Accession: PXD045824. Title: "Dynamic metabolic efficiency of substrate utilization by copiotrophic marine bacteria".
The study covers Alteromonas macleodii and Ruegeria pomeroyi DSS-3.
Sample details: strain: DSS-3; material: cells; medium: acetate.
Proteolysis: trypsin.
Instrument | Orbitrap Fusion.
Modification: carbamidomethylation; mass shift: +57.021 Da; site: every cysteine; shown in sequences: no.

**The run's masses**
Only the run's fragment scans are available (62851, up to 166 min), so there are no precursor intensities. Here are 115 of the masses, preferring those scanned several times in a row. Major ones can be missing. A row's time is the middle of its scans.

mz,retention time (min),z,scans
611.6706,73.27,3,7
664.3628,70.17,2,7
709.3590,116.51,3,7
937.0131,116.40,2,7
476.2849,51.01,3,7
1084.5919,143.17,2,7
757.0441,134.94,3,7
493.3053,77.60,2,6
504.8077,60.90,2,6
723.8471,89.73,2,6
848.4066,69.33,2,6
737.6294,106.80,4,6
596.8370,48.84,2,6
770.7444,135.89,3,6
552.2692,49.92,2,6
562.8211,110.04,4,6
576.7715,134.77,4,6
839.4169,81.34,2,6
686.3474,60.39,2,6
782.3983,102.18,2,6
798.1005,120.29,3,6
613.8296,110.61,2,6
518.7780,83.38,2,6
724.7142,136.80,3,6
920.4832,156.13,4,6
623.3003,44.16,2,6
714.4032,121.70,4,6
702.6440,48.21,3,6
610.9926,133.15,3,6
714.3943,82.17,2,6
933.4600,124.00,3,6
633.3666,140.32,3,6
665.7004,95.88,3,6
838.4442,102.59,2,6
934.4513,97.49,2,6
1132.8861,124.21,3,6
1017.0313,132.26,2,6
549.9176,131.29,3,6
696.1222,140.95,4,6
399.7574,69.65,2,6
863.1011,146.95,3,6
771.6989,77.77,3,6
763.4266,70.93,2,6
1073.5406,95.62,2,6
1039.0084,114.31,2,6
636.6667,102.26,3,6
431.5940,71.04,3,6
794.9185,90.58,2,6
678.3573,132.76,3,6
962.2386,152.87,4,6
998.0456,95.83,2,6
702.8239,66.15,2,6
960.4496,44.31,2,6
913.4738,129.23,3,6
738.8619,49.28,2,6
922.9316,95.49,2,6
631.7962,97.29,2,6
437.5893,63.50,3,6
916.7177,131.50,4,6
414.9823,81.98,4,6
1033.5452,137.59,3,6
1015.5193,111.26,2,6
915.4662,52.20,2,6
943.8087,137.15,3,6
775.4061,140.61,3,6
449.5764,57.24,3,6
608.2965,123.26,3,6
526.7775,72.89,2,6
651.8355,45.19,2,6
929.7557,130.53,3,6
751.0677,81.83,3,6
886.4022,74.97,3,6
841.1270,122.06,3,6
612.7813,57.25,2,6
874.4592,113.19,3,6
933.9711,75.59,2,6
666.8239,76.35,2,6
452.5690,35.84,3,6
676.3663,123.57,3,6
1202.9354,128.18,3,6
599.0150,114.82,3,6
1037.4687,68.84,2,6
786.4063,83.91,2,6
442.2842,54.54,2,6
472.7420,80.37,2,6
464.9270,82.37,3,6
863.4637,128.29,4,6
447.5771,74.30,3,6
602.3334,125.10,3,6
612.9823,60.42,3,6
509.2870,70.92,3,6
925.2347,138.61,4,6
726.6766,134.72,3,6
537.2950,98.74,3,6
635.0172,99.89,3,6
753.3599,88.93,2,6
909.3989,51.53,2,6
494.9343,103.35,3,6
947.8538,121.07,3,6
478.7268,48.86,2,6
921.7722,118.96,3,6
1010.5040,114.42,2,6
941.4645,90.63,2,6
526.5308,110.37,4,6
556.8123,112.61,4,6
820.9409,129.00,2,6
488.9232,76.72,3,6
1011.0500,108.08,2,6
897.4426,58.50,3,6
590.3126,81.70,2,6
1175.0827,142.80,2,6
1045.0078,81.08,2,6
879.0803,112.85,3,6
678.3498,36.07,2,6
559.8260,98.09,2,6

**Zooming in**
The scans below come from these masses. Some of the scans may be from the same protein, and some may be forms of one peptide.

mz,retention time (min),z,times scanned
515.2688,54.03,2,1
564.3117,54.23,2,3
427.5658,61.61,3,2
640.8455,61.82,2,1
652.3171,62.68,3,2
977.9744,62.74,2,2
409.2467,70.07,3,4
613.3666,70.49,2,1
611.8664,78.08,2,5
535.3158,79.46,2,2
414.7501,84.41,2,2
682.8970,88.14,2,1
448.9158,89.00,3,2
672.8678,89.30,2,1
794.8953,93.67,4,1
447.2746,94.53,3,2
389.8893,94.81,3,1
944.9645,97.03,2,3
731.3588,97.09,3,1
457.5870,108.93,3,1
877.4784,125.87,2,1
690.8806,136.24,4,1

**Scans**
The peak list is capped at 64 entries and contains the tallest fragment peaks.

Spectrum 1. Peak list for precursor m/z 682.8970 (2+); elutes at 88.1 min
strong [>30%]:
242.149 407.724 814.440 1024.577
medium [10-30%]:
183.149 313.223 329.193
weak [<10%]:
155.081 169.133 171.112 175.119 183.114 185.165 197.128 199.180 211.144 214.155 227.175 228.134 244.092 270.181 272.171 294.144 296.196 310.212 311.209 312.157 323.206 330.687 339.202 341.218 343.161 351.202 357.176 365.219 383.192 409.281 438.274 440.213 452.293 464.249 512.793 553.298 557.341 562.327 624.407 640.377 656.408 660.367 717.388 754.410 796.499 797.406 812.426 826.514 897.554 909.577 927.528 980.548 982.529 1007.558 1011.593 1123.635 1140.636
Labelled peaks: y1+ 175.119; y4+ 464.249; y6+ 660.367; y7+ 717.388; y8+ 814.440; y8++ 407.724; y9+ 927.528; y10+ 1024.577; y10++ 512.793; y11+ 1123.635; y11++ 562.327; b3+ 242.149; b4+ 341.218; b5+ 438.274; y10-NH3+ 1007.558; b4-H2O+ 323.206; a3+ 214.155; a4+ 313.223; int PG 155.081; int VP-CO 169.133; int GL 171.112; int PL-CO 183.149; int VP 197.128; int PL 211.144; int GLV 270.181; int LVP 310.212; int PGPV 351.202; int PLPG 365.219
Best hit: AGLVPLPGPVTSTR [high]

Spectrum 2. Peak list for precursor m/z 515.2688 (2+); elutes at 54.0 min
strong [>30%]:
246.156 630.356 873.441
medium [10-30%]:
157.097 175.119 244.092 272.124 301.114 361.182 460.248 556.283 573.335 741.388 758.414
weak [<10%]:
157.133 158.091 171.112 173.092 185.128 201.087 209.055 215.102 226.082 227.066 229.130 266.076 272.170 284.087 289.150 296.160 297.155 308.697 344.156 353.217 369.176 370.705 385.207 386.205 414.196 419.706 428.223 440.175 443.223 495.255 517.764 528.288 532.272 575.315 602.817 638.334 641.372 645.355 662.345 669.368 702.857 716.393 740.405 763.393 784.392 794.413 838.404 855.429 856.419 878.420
Labelled peaks: y1+ 175.119; y2+ 246.156; y3+ 361.182; y4+ 460.248; y5+ 573.335; y6+ 630.356; y7+ 758.414; y8+ 873.441; b2+ 157.097; b3+ 272.124; y1-NH3+ 158.091; y2-NH3+ 229.130; y3-NH3+ 344.156; y4-NH3+ 443.223; y7-H2O+ 740.405; y7-NH3+ 741.388; y7-H2O++ 370.705; y8-NH3+ 856.419; y8-H2O++ 428.223; b5-NH3+ 440.175; int GL 171.112; int VD 215.102; int DQ 244.092; int DQG 301.114; int GLVD 385.207; int DQGL 414.196
Best hit: GVDQGLVDAR [high]
Likely also present: RAAEAGIDTSDTALR, charge 3, m/z 516.26; its peaks: b6+ 556.283; y5+ 575.315; y6+ 662.345; b7+ 669.368; y7+ 763.393; b8+ 784.392; y8+ 878.420

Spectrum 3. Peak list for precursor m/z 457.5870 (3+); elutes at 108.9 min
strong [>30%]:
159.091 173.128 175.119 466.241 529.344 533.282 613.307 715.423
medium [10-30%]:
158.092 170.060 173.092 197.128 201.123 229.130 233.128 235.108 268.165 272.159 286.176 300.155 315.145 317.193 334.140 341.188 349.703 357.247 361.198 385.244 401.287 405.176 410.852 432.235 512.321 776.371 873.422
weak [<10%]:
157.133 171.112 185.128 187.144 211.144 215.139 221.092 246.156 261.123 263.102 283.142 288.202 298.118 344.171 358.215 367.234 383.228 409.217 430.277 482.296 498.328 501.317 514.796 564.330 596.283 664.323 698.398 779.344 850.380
Labelled peaks: y1+ 175.119; y2+ 246.156; y3+ 409.217; y4+ 466.241; y5+ 613.307; y6+ 776.371; y7+ 873.422; b2+ 215.139; b3+ 286.176; b4+ 385.244; b5+ 498.328; y1-NH3+ 158.092; y2-NH3+ 229.130; y5-NH3+ 596.283; b2-H2O+ 197.128; b3-H2O+ 268.165; b4-H2O+ 367.234; a2+ 187.144; a4+ 357.247; int TAV 272.159
Best hit: ITAVIPYFGYAR [high]

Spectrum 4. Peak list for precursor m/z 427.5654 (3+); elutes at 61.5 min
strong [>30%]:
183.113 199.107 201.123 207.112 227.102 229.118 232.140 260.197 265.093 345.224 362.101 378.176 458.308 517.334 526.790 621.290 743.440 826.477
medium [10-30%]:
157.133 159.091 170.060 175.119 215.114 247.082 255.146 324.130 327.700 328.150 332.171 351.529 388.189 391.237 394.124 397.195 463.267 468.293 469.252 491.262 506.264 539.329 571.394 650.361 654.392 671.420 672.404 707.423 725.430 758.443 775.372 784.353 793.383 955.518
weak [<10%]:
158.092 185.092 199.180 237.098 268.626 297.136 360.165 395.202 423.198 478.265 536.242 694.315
Labelled peaks: y2+ 260.197; y5+ 517.334; y6+ 654.392; y6++ 327.700; y7+ 725.430; y8+ 826.477; y9+ 955.518; y9++ 478.265; y10++ 526.790; y10+++ 351.529; b2+ 229.118; y7-H2O+ 707.423; a2+ 201.123; int PET 328.150; int HGLS 395.202; int PETAH 536.242
Best hit: LDPETAHGLSIK [high]
Likely also present: AYDDMLK, charge 2, m/z 428.20; its peaks: y3+ 391.237; y4+ 506.264; y5+ 621.290; y6+ 784.353

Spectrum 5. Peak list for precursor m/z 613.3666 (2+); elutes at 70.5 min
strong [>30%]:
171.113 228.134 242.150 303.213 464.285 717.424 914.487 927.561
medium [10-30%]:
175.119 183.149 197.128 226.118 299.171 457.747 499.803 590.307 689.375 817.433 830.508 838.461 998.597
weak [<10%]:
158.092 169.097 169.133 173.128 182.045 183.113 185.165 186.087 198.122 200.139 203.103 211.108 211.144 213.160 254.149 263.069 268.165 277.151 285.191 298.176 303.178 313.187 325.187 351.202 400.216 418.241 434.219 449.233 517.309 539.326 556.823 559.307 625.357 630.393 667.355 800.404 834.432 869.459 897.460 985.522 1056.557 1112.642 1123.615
Labelled peaks: y1+ 175.119; y2+ 303.213; y3+ 418.241; y4+ 517.309; y5+ 630.393; y6+ 717.424; y7+ 830.508; y8+ 927.561; y8++ 464.285; y9+ 998.597; y9++ 499.803; y10+ 1112.642; y10++ 556.823; b2+ 228.134; b3+ 299.171; y1-NH3+ 158.092; b2-NH3+ 211.108; a2+ 200.139; int AP 169.097; int PL-CO 183.149; int IV-CO 185.165; int NA 186.087; int PL 211.144; int IV 213.160; int PLS 298.176; int PLSIVD 625.357
Best hit: INAPLSIVDKR [high]

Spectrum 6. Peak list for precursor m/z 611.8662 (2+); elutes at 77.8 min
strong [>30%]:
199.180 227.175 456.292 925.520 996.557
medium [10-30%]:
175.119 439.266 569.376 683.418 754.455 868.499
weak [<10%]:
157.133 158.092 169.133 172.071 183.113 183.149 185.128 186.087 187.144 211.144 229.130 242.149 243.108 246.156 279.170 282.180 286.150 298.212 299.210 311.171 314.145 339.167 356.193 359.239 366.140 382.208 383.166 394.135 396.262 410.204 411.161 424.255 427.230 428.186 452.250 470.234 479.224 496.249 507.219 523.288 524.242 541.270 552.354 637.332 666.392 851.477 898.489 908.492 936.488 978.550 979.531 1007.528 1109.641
Labelled peaks: y1+ 175.119; y2+ 246.156; y3+ 359.239; y4+ 456.292; y5+ 569.376; y6+ 683.418; y7+ 754.455; y8+ 868.499; y9+ 925.520; y10+ 996.557; y11+ 1109.641; b2+ 227.175; b3+ 298.212; y1-NH3+ 158.092; y2-NH3+ 229.130; y4-NH3+ 439.266; y5-NH3+ 552.354; y6-NH3+ 666.392; y8-NH3+ 851.477; y9-NH3+ 908.492; y10-NH3+ 979.531; b5-NH3+ 452.250; b6-NH3+ 523.288; b7-NH3+ 637.332; a2+ 199.180; int IA-CO 157.133; int GN 172.071; int LP-CO 183.149; int IA 185.128; int NA 186.087; int LP 211.144; int IAG 242.149; int AGN 243.108; int PLA 282.180; int AGNA 314.145; int IAGN 356.193
Best hit: LIAGNANLPLAR [high]

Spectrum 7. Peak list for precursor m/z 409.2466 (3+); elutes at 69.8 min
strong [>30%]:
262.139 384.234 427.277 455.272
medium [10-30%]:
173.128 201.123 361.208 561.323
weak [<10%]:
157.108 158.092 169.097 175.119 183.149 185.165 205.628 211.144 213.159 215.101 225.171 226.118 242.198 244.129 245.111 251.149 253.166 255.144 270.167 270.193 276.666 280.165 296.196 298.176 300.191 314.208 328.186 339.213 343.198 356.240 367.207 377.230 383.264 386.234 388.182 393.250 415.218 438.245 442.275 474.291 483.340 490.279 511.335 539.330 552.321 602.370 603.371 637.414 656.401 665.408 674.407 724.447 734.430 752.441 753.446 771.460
Labelled peaks: y2+ 262.139; y3+ 361.208; y4+ 474.291; y5+ 561.323; y6+ 674.407; y7+ 771.460; y7++ 386.234; b2+ 270.193; b3+ 384.234; b4+ 455.272; b5+ 552.321; b5++ 276.666; b6+ 665.408; b7+ 752.441; y2-H2O+ 244.129; y2-NH3+ 245.111; y3-H2O+ 343.198; y6-H2O+ 656.401; y7-H2O+ 753.446; y7-H2O++ 377.230; b2-NH3+ 253.166; b3-NH3+ 367.207; b4-NH3+ 438.245; b7-H2O+ 734.430; a2+ 242.198; a3+ 356.240; a4+ 427.277; a6+ 637.414; a7+ 724.447; int AP 169.097; int LS-CO 173.128; int PL-CO 183.149; int IV-CO 185.165; int LS 201.123; int PL 211.144; int IV 213.159; int VD 215.101; int PLS-H2O 280.165; int LSI-H2O 296.196; int PLS 298.176; int SIV 300.191; int LSI 314.208; int IVD 328.186; int SIVD 415.218
Best hit: RINAPLSIVDK [high]

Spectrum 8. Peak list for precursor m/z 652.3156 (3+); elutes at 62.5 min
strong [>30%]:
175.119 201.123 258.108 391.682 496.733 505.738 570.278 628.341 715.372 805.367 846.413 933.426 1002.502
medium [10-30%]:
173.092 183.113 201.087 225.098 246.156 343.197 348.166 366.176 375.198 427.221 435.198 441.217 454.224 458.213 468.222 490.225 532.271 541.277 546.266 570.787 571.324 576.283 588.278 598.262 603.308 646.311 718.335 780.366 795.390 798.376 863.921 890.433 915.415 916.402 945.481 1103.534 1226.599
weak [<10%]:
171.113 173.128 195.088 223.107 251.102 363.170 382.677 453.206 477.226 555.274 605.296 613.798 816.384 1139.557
Labelled peaks: y1+ 175.119; y5+ 571.324; y6+ 628.341; y7+ 715.372; y8+ 846.413; y9+ 945.481; y10+ 1002.502; y11+ 1139.557; y12+ 1226.599; y12++ 613.798; y15++ 795.390; y16++ 863.921; y16+++ 576.283; b3+ 366.176; b4+ 453.206; b7+ 816.384; b8++ 477.226; b9++ 505.738; b10++ 555.274; b3-H2O+ 348.166; b4-H2O+ 435.198; b5-H2O+ 598.262; b7-H2O+ 798.376; b8-H2O++ 468.222; b9-H2O++ 496.733; b10-H2O++ 546.266; a2+ 201.123; precursor-H2O+++ 646.311; int AV 171.113; int HG 195.088; int SY-CO 223.107; int HS 225.098; int SY 251.102
Best hit: EVHSYISHGVMSGPAVER [fairly high]
Likely also present: AEGIQSDLDEAR, charge 2, m/z 652.31; its peaks: b2+ 201.087; y2+ 246.156; b3+ 258.108; y3+ 375.198; y4+ 490.225; y5+ 603.308; y6+ 718.335; y7+ 805.367; y8+ 933.426; y10+ 1103.534

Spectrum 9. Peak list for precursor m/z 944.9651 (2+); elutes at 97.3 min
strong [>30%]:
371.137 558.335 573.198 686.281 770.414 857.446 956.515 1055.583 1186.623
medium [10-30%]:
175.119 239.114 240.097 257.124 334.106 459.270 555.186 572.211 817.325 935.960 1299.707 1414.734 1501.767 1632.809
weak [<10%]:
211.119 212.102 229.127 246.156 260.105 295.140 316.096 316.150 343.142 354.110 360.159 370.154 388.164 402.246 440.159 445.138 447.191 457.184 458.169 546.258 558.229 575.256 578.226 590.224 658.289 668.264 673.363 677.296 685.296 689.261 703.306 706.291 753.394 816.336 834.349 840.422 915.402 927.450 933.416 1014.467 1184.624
Labelled peaks: y1+ 175.119; y2+ 246.156; y4+ 402.246; y5+ 459.270; y6+ 558.335; y7+ 673.363; y8+ 770.414; y9+ 857.446; y10+ 956.515; y11+ 1055.583; y12+ 1186.623; y13+ 1299.707; y14+ 1414.734; y15+ 1501.767; y16+ 1632.809; b2+ 257.124; b3+ 388.164; b5+ 590.224; b6+ 703.306; b7+ 834.349; b8+ 933.416; y8-NH3+ 753.394; y9-NH3+ 840.422; b2-H2O+ 239.114; b2-NH3+ 240.097; b3-H2O+ 370.154; b3-NH3+ 371.137; b4-H2O+ 457.184; b4-NH3+ 458.169; b5-H2O+ 572.211; b5-NH3+ 573.198; b6-H2O+ 685.296; b6-NH3+ 686.281; b7-H2O+ 816.336; b7-NH3+ 817.325; b8-H2O+ 915.402; b9-H2O+ 1014.467; a2+ 229.127; precursor-H2O++ 935.960; int QM 260.105; int MSD-H2O 316.096; int SDL 316.150; int MSD 334.106; int DLM 360.159; int MSDL 447.191
Best hit: QQMSDLMVVSPDVGGVAR [high]

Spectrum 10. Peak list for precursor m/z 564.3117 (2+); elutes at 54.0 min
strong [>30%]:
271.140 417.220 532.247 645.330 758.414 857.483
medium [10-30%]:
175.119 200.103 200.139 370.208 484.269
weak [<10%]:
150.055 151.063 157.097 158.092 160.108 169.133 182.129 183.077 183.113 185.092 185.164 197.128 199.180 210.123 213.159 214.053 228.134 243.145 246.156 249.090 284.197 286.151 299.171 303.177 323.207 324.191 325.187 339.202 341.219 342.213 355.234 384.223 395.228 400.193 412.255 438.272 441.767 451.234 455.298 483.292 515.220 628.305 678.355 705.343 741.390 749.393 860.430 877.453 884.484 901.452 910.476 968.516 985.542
Labelled peaks: y1+ 175.119; y2+ 246.156; y3+ 303.177; y4+ 417.220; y5+ 532.247; y6+ 645.330; y7+ 758.414; y8+ 857.483; y9+ 985.542; b3+ 271.140; b4+ 370.208; b5+ 483.292; y1-NH3+ 158.092; y3-NH3+ 286.151; y4-NH3+ 400.193; y5-NH3+ 515.220; y6-NH3+ 628.305; y7-NH3+ 741.390; y9-NH3+ 968.516; y9-H2O++ 484.269; a3+ 243.145; a4+ 342.213; a5+ 455.298; int VL-CO 185.164; int AQ 200.103; int QV-CO 200.139; int VL 213.159; int QV 228.134; int AQV 299.171; int QVL 341.219; int AQVL 412.255
Best hit: AAQVLLDNGAR [high]

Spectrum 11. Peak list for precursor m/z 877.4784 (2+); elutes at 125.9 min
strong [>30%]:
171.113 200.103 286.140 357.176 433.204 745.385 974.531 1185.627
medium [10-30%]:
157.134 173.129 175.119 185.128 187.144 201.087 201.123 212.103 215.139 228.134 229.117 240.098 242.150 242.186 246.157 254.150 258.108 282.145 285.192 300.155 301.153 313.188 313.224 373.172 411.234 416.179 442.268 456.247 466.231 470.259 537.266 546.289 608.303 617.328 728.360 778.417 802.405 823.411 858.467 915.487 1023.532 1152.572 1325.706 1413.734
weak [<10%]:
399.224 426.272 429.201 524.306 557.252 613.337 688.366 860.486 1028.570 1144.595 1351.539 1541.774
Labelled peaks: y4+ 466.231; y5+ 537.266; y6+ 608.303; y10+ 974.531; y12+ 1185.627; y14+ 1413.734; b2+ 171.113; b3+ 228.134; b5+ 456.247; int AAG 200.103; int AGL 242.150; int PVG 254.150; int GLD 286.140; int GLAA 313.188; int AGLD 357.176; int GLDL 399.224
Best hit: VAGLDLPNPVGLAAGFDK [high]
Likely also present: TITDPEALIDEAIQAR, charge 2, m/z 878.46; its peaks: y1+ 175.119; b2+ 215.139; y2+ 246.157; y7+ 802.405; y8+ 915.487; y9+ 1028.570; y12+ 1325.706; y14+ 1541.774

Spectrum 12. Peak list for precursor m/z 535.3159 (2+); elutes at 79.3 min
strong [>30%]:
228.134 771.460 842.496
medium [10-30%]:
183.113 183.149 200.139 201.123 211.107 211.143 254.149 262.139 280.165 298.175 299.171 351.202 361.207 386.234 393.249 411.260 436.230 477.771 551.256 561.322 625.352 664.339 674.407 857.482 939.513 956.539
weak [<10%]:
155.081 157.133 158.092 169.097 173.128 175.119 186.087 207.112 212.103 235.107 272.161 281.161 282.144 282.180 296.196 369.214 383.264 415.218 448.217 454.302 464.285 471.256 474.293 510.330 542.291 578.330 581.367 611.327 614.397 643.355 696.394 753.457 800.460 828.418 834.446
Relative to scan 7, the neutral mass is about 156.10 Da lighter. Shared peaks include scan 7's y2+, y3+, y4+, y5+, y6+, y7+ and y7++. Shifted by that mass: that scan's b3+ to 228.134 (b2+ here), b4+ to 299.171 (b3+ here).
Labelled peaks: y2+ 262.139; y3+ 361.207; y4+ 474.293; y5+ 561.322; y6+ 674.407; y7+ 771.460; y7++ 386.234; y8+ 842.496; y9+ 956.539; b2+ 228.134; b3+ 299.171; y5-H2O++ 272.161; y9-NH3+ 939.513; b2-NH3+ 211.107; b3-NH3+ 282.144; b6-H2O+ 578.330; a2+ 200.139; int NA-CO 158.092; int AP 169.097; int LS-CO 173.128; int LS-H2O 183.113; int PL-CO 183.149; int NA 186.087; int LS 201.123; int PL 211.143; int PLS-H2O 280.165; int APL 282.180; int PLS 298.175; int APLS 369.214; int PLSI 411.260; int SIVD 415.218; int PLSIV 510.330; int PLSIVD 625.352
Best hit: INAPLSIVDK [high]

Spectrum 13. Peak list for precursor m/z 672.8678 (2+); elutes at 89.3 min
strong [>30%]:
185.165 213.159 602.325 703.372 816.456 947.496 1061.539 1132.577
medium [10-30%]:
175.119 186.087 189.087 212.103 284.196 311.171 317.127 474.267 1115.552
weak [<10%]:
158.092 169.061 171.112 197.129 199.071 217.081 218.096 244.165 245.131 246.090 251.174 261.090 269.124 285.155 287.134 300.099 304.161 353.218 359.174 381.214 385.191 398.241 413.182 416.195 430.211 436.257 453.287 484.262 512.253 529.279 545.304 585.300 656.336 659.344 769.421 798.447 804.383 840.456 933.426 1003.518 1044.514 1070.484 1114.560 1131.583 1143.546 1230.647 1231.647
Labelled peaks: y1+ 175.119; y2+ 304.161; y4+ 474.267; y5+ 545.304; y6+ 602.325; y7+ 703.372; y8+ 816.456; y9+ 947.496; y10+ 1061.539; y11+ 1132.577; y12+ 1231.647; b2+ 213.159; b3+ 284.196; b4+ 398.241; b5+ 529.279; y1-NH3+ 158.092; y2-NH3+ 287.134; y6-NH3+ 585.300; y8-H2O+ 798.447; y10-NH3+ 1044.514; y11-H2O+ 1114.560; y11-NH3+ 1115.552; b4-NH3+ 381.214; b5-NH3+ 512.253; a2+ 185.165; int VA 171.112; int AN 186.087; int NM-CO 218.096; int ML 245.131; int NM 246.090; int VAN 285.155; int ANM 317.127; int NML 359.174; int VANM 416.195; int ANML 430.211
Best hit: LVANMLTGAGIER [high]

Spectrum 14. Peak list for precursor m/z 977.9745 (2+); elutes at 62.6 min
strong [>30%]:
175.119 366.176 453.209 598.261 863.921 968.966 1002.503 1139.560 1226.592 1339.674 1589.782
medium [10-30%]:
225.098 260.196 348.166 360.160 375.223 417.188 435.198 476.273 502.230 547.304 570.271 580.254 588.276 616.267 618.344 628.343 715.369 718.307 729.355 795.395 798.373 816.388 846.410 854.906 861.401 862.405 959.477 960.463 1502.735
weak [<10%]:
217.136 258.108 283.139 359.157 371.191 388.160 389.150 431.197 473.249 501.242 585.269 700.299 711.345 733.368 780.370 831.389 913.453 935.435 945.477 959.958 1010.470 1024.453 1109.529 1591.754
The same neutral mass as scan 8, in a different charge state and at about the same time. The peaks in common include scan 8's y7+, y8+, y9+, y10+, y11+, y12+, y15++ and y16++.
Labelled peaks: y1+ 175.119; y6+ 628.343; y7+ 715.369; y8+ 846.410; y9+ 945.477; y9++ 473.249; y10+ 1002.503; y11+ 1139.560; y12+ 1226.592; y13+ 1339.674; y14+ 1502.735; y15+ 1589.782; y15++ 795.395; y16++ 863.921; y17++ 913.453; b3+ 366.176; b4+ 453.209; b5+ 616.267; b6+ 729.355; b7+ 816.388; b9+ 1010.470; b10+ 1109.529; y16-H2O++ 854.906; b3-H2O+ 348.166; b4-H2O+ 435.198; b5-H2O+ 598.261; b6-H2O+ 711.345; b7-H2O+ 798.373; b8-H2O+ 935.435; a5+ 588.276; precursor-H2O++ 968.966; int HS 225.098; int HSY 388.160; int HSYI 501.242
Best hit: EVHSYISHGVMSGPAVER [high]

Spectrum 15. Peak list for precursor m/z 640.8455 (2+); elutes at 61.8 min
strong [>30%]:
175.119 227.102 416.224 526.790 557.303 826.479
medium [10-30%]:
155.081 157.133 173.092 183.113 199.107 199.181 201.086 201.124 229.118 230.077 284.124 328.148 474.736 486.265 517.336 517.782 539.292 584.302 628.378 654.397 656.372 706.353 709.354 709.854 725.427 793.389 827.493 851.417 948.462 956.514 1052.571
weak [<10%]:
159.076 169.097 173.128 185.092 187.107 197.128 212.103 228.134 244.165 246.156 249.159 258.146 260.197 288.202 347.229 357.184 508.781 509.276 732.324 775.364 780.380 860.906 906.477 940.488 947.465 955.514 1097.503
The same neutral mass as scan 4, at another charge and at about the same time. Recurring here: that scan's b2+, y2+, y5+, y6+, y7+, y8+, y9+ and y10++.
Labelled peaks: y2+ 260.197; y3+ 347.229; y5+ 517.336; y6+ 654.397; y7+ 725.427; y8+ 826.479; y9+ 955.514; y10+ 1052.571; y10++ 526.790; y11++ 584.302; b2+ 229.118; y10-H2O++ 517.782; a2+ 201.124; int GLS 258.146; int PET 328.148; y9+ iso1 956.514
Best hit: LDPETAHGLSIK [high]

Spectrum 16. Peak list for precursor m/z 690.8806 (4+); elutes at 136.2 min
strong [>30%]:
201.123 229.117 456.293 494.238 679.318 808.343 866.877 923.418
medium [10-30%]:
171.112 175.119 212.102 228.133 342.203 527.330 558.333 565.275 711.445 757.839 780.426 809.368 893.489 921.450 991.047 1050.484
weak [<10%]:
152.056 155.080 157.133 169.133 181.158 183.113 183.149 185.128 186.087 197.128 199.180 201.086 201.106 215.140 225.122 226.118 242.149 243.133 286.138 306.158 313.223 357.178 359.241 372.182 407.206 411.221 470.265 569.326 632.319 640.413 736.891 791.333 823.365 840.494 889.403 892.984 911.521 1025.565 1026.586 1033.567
Labelled peaks: y1+ 175.119; y3+ 359.241; y4+ 456.293; y5+ 527.330; y6+ 640.413; y7+ 711.445; y8+ 840.494; y9+ 911.521; y10+ 1025.565; y14++ 736.891; y18++ 892.984; y20++ 991.047; b2+ 171.112; b3+ 228.133; b6+ 569.326; b8+ 780.426; b11+ 1033.567; int AGL 242.149; int GLD 286.138; int LDL 342.203; int AGLD 357.178
Best hit: VAGLDLPNPVGLAAGFDKNAEALAPLAR [high]

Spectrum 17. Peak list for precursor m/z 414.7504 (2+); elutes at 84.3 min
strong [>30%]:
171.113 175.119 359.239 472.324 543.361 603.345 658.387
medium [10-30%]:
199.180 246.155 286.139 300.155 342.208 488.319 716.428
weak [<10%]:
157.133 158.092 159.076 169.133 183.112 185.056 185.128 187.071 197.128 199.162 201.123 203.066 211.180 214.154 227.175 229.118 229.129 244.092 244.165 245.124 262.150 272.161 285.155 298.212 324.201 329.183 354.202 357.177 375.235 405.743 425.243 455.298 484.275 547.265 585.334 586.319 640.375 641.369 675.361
Labelled peaks: y1+ 175.119; y2+ 246.155; y3+ 359.239; y4+ 472.324; y5+ 543.361; y6+ 658.387; b2+ 171.113; b3+ 286.139; b4+ 357.177; y1-NH3+ 158.092; y2-NH3+ 229.129; y4-NH3+ 455.298; y6-H2O+ 640.375; a4+ 329.183; precursor-H2O++ 405.743; int AL-CO 157.133; int DA-CO 159.076; int AL 185.128; int DA 187.071; int LL-CO 199.180; int LD-CO 201.123; int LL 227.175; int LD 229.118; int ALL 298.212; int LDA 300.155
Best hit: GLDALLAR [high]

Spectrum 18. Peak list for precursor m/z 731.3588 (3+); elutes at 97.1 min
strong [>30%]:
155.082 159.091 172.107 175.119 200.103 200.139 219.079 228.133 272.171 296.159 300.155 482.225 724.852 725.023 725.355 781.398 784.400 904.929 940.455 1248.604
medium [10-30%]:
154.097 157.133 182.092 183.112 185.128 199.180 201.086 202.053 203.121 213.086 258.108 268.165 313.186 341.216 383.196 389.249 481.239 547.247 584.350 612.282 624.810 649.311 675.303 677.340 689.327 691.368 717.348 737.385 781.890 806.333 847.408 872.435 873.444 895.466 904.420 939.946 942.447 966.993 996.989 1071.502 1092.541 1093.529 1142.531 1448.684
Labelled peaks: no assignments
Best hit: no confident match

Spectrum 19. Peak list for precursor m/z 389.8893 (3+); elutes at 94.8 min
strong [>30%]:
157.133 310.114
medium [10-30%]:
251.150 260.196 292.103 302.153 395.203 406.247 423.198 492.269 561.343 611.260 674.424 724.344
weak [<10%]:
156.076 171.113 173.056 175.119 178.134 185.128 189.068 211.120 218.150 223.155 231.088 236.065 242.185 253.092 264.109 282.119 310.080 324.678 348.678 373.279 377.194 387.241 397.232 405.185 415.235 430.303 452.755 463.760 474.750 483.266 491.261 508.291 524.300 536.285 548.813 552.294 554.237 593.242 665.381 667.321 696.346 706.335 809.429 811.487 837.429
Labelled peaks: y2+ 260.196; y3+ 373.279; y4+ 430.303; y5+ 561.343; y6+ 674.424; y7+ 811.487; y7++ 406.247; y8++ 463.760; y9++ 492.269; y10++ 548.813; b2+ 185.128; y2-H2O+ 242.185; y9-H2O++ 483.266; a2+ 157.133; int IG 171.113; int GD 173.056; int MG 189.068; int HL-CO 223.155; int HL 251.150; int DH 253.092; int LMG 302.153; int GDH 310.114; int LMGL 415.235; int IGDH 423.198
Best hit: AIGDHLMGLIK [high]

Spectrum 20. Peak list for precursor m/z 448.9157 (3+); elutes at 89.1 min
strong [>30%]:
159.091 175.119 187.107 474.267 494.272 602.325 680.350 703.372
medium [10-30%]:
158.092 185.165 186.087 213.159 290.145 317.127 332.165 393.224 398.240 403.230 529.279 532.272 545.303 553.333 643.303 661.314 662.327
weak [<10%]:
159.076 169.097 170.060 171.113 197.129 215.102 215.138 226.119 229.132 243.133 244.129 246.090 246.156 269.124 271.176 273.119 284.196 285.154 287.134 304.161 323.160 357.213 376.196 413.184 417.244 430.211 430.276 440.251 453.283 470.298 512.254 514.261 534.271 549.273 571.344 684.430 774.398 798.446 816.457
Same neutral mass as scan 13, at another charge and at about the same time. Recurring here: that scan's b5+, y1+, y2+, y4+, y5+, y6+, y7+ and y8+.
Labelled peaks: y1+ 175.119; y2+ 304.161; y3+ 417.244; y4+ 474.267; y5+ 545.303; y6+ 602.325; y7+ 703.372; y8+ 816.457; b2+ 213.159; b3+ 284.196; b4+ 398.240; b5+ 529.279; y1-NH3+ 158.092; y2-NH3+ 287.134; y8-H2O+ 798.446; b5-NH3+ 512.254; a2+ 185.165; int GAG 186.087; int VAN 285.154; int ANM 317.127; int ANML 430.211
Best hit: LVANMLTGAGIER [high]

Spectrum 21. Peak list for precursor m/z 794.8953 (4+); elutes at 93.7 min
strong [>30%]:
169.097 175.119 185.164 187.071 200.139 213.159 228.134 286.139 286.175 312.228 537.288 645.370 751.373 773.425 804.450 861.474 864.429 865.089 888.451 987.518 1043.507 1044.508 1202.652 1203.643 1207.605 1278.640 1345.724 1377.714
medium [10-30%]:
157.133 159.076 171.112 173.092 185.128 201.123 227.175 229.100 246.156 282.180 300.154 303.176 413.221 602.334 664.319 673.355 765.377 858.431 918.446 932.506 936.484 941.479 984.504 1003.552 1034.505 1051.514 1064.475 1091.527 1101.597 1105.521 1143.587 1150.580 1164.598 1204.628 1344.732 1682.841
Labelled peaks: y1+ 175.119; y2+ 303.176; y6+ 751.373; y8+ 936.484; y9+ 1051.514; y10+ 1164.598; y24+++ 864.429; b2+ 187.071; b3+ 300.154; b11-H2O+ 1091.527; a2+ 159.076; int LPA 282.180; int IGD 286.139
Best hit: DAIGDLPALENGEAKPDAAYLDGKPTSYQR selected as M+1 [low] or DAIGDLPALEN[+0.9840]GEAKPDAAYLDGKPTSYQR [very low]
A deamidated peptide is hard to tell from a heavier isotope of the unmodified one.

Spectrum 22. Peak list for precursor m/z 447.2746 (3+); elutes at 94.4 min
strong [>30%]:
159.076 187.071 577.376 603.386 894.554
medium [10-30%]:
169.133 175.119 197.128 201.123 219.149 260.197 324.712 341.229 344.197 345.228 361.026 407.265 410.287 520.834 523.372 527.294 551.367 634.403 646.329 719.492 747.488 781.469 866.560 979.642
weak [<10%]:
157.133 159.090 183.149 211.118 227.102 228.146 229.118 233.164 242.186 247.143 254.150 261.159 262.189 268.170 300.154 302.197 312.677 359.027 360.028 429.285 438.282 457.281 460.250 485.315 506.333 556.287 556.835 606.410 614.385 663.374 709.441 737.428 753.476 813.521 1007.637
Labelled peaks: y2+ 260.197; y3+ 407.265; y4+ 506.333; y5+ 603.386; y5++ 302.197; y7+ 813.521; y8++ 485.315; y9++ 520.834; y10++ 577.376; b2+ 187.071; b3+ 300.154; b5+ 527.294; b6++ 312.677; b7+ 737.428; y2-H2O+ 242.186; a2+ 159.076; int LAR 341.229; int PVF 344.197; int LARP 438.282; int IPVF 457.281
Best hit: DALARPIPVFLK [high]

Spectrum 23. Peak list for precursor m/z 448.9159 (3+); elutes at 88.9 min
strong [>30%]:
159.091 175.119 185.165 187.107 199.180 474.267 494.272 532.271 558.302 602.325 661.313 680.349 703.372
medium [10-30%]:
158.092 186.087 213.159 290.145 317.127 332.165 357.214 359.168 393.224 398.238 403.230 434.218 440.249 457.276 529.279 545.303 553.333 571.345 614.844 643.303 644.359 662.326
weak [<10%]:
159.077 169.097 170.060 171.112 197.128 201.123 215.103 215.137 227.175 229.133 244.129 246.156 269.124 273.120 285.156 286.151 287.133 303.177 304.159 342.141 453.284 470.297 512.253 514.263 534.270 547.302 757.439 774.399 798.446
Same precursor as scan 20 and at about the same time. The peaks in common include scan 20's b4+, b5+, y1+, y2+, y4+, y5+, y6+ and y7+.
Labelled peaks: y1+ 175.119; y2+ 304.159; y4+ 474.267; y5+ 545.303; y6+ 602.325; y7+ 703.372; b2+ 213.159; b4+ 398.238; b5+ 529.279; y1-NH3+ 158.092; y2-H2O+ 286.151; y2-NH3+ 287.133; y8-H2O+ 798.446; b5-NH3+ 512.253; a2+ 185.165; int GAG 186.087; int VAN 285.156; int ANM 317.127
Best hit: LVANMLTGAGIER [high]
Likely also present: KDLLTLEELDR, charge 3, m/z 448.92; its peaks: b2+ 244.129; y2+ 290.145; b3+ 357.214; y3+ 403.230; b4+ 470.297; y4+ 532.271; b5+ 571.345; y5+ 661.313; y6+ 774.399

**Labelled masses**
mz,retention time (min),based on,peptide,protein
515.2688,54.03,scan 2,GVDQGLVDAR,prs
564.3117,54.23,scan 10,AAQVLLDNGAR,prs
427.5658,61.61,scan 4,LDPETAHGLSIK,pyrD
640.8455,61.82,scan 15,LDPETAHGLSIK,pyrD
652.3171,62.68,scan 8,EVHSYISHGVMSGPAVER,prs
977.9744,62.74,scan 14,EVHSYISHGVMSGPAVER,prs
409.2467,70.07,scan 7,RINAPLSIVDK,prs
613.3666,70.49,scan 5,INAPLSIVDKR,prs
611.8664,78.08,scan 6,LIAGNANLPLAR,prs
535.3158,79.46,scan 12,INAPLSIVDK,prs
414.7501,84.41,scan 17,GLDALLAR,pyrD
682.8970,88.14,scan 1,AGLVPLPGPVTSTR,pyrD
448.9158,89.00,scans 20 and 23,LVANMLTGAGIER,prs
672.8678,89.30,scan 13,LVANMLTGAGIER,prs
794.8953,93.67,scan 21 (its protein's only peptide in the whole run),DAIGDLPALENGEAKPDAAYLDGKPTSYQR selected as M+1 (uncertain),DNA (cytosine-5-)-methyltransferase (Q5LUK5) (rests on one peptide)
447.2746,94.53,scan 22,DALARPIPVFLK,pyrD
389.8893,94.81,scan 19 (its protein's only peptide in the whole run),AIGDHLMGLIK,DNA (cytosine-5-)-methyltransferase (Q5LUK5) (rests on one peptide)
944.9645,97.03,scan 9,QQMSDLMVVSPDVGGVAR,prs
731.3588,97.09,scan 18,unknown,-
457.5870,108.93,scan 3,ITAVIPYFGYAR,prs
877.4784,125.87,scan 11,VAGLDLPNPVGLAAGFDK,pyrD
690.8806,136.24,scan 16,VAGLDLPNPVGLAAGFDKNAEALAPLAR,pyrD

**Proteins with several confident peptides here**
- Scans 1, 4, 11, 15, 16, 17 and 22: 6 peptides of Dihydroorotate dehydrogenase (quinone) (pyrD, Q5LPE1). These scans cover residues 13-24, 28-41, 46-73, 197-208 and 325-332 of its 350 residues.
- Scans 2, 3, 5, 6, 7, 8, 9, 10, 12, 13, 14, 20 and 23: 10 peptides of Ribose-phosphate pyrophosphokinase (prs, Q5LNP4). These scans cover residues 9-20, 31-40, 94-105, 120-132, 170-187, 194-205 and 242-270 of its 339 residues.
- Scans 19 and 21: 2 peptides of DNA (cytosine-5-)-methyltransferase (SPO1049, Q5LUK5). These scans cover residues 198-227 and 356-366 of its 373 residues.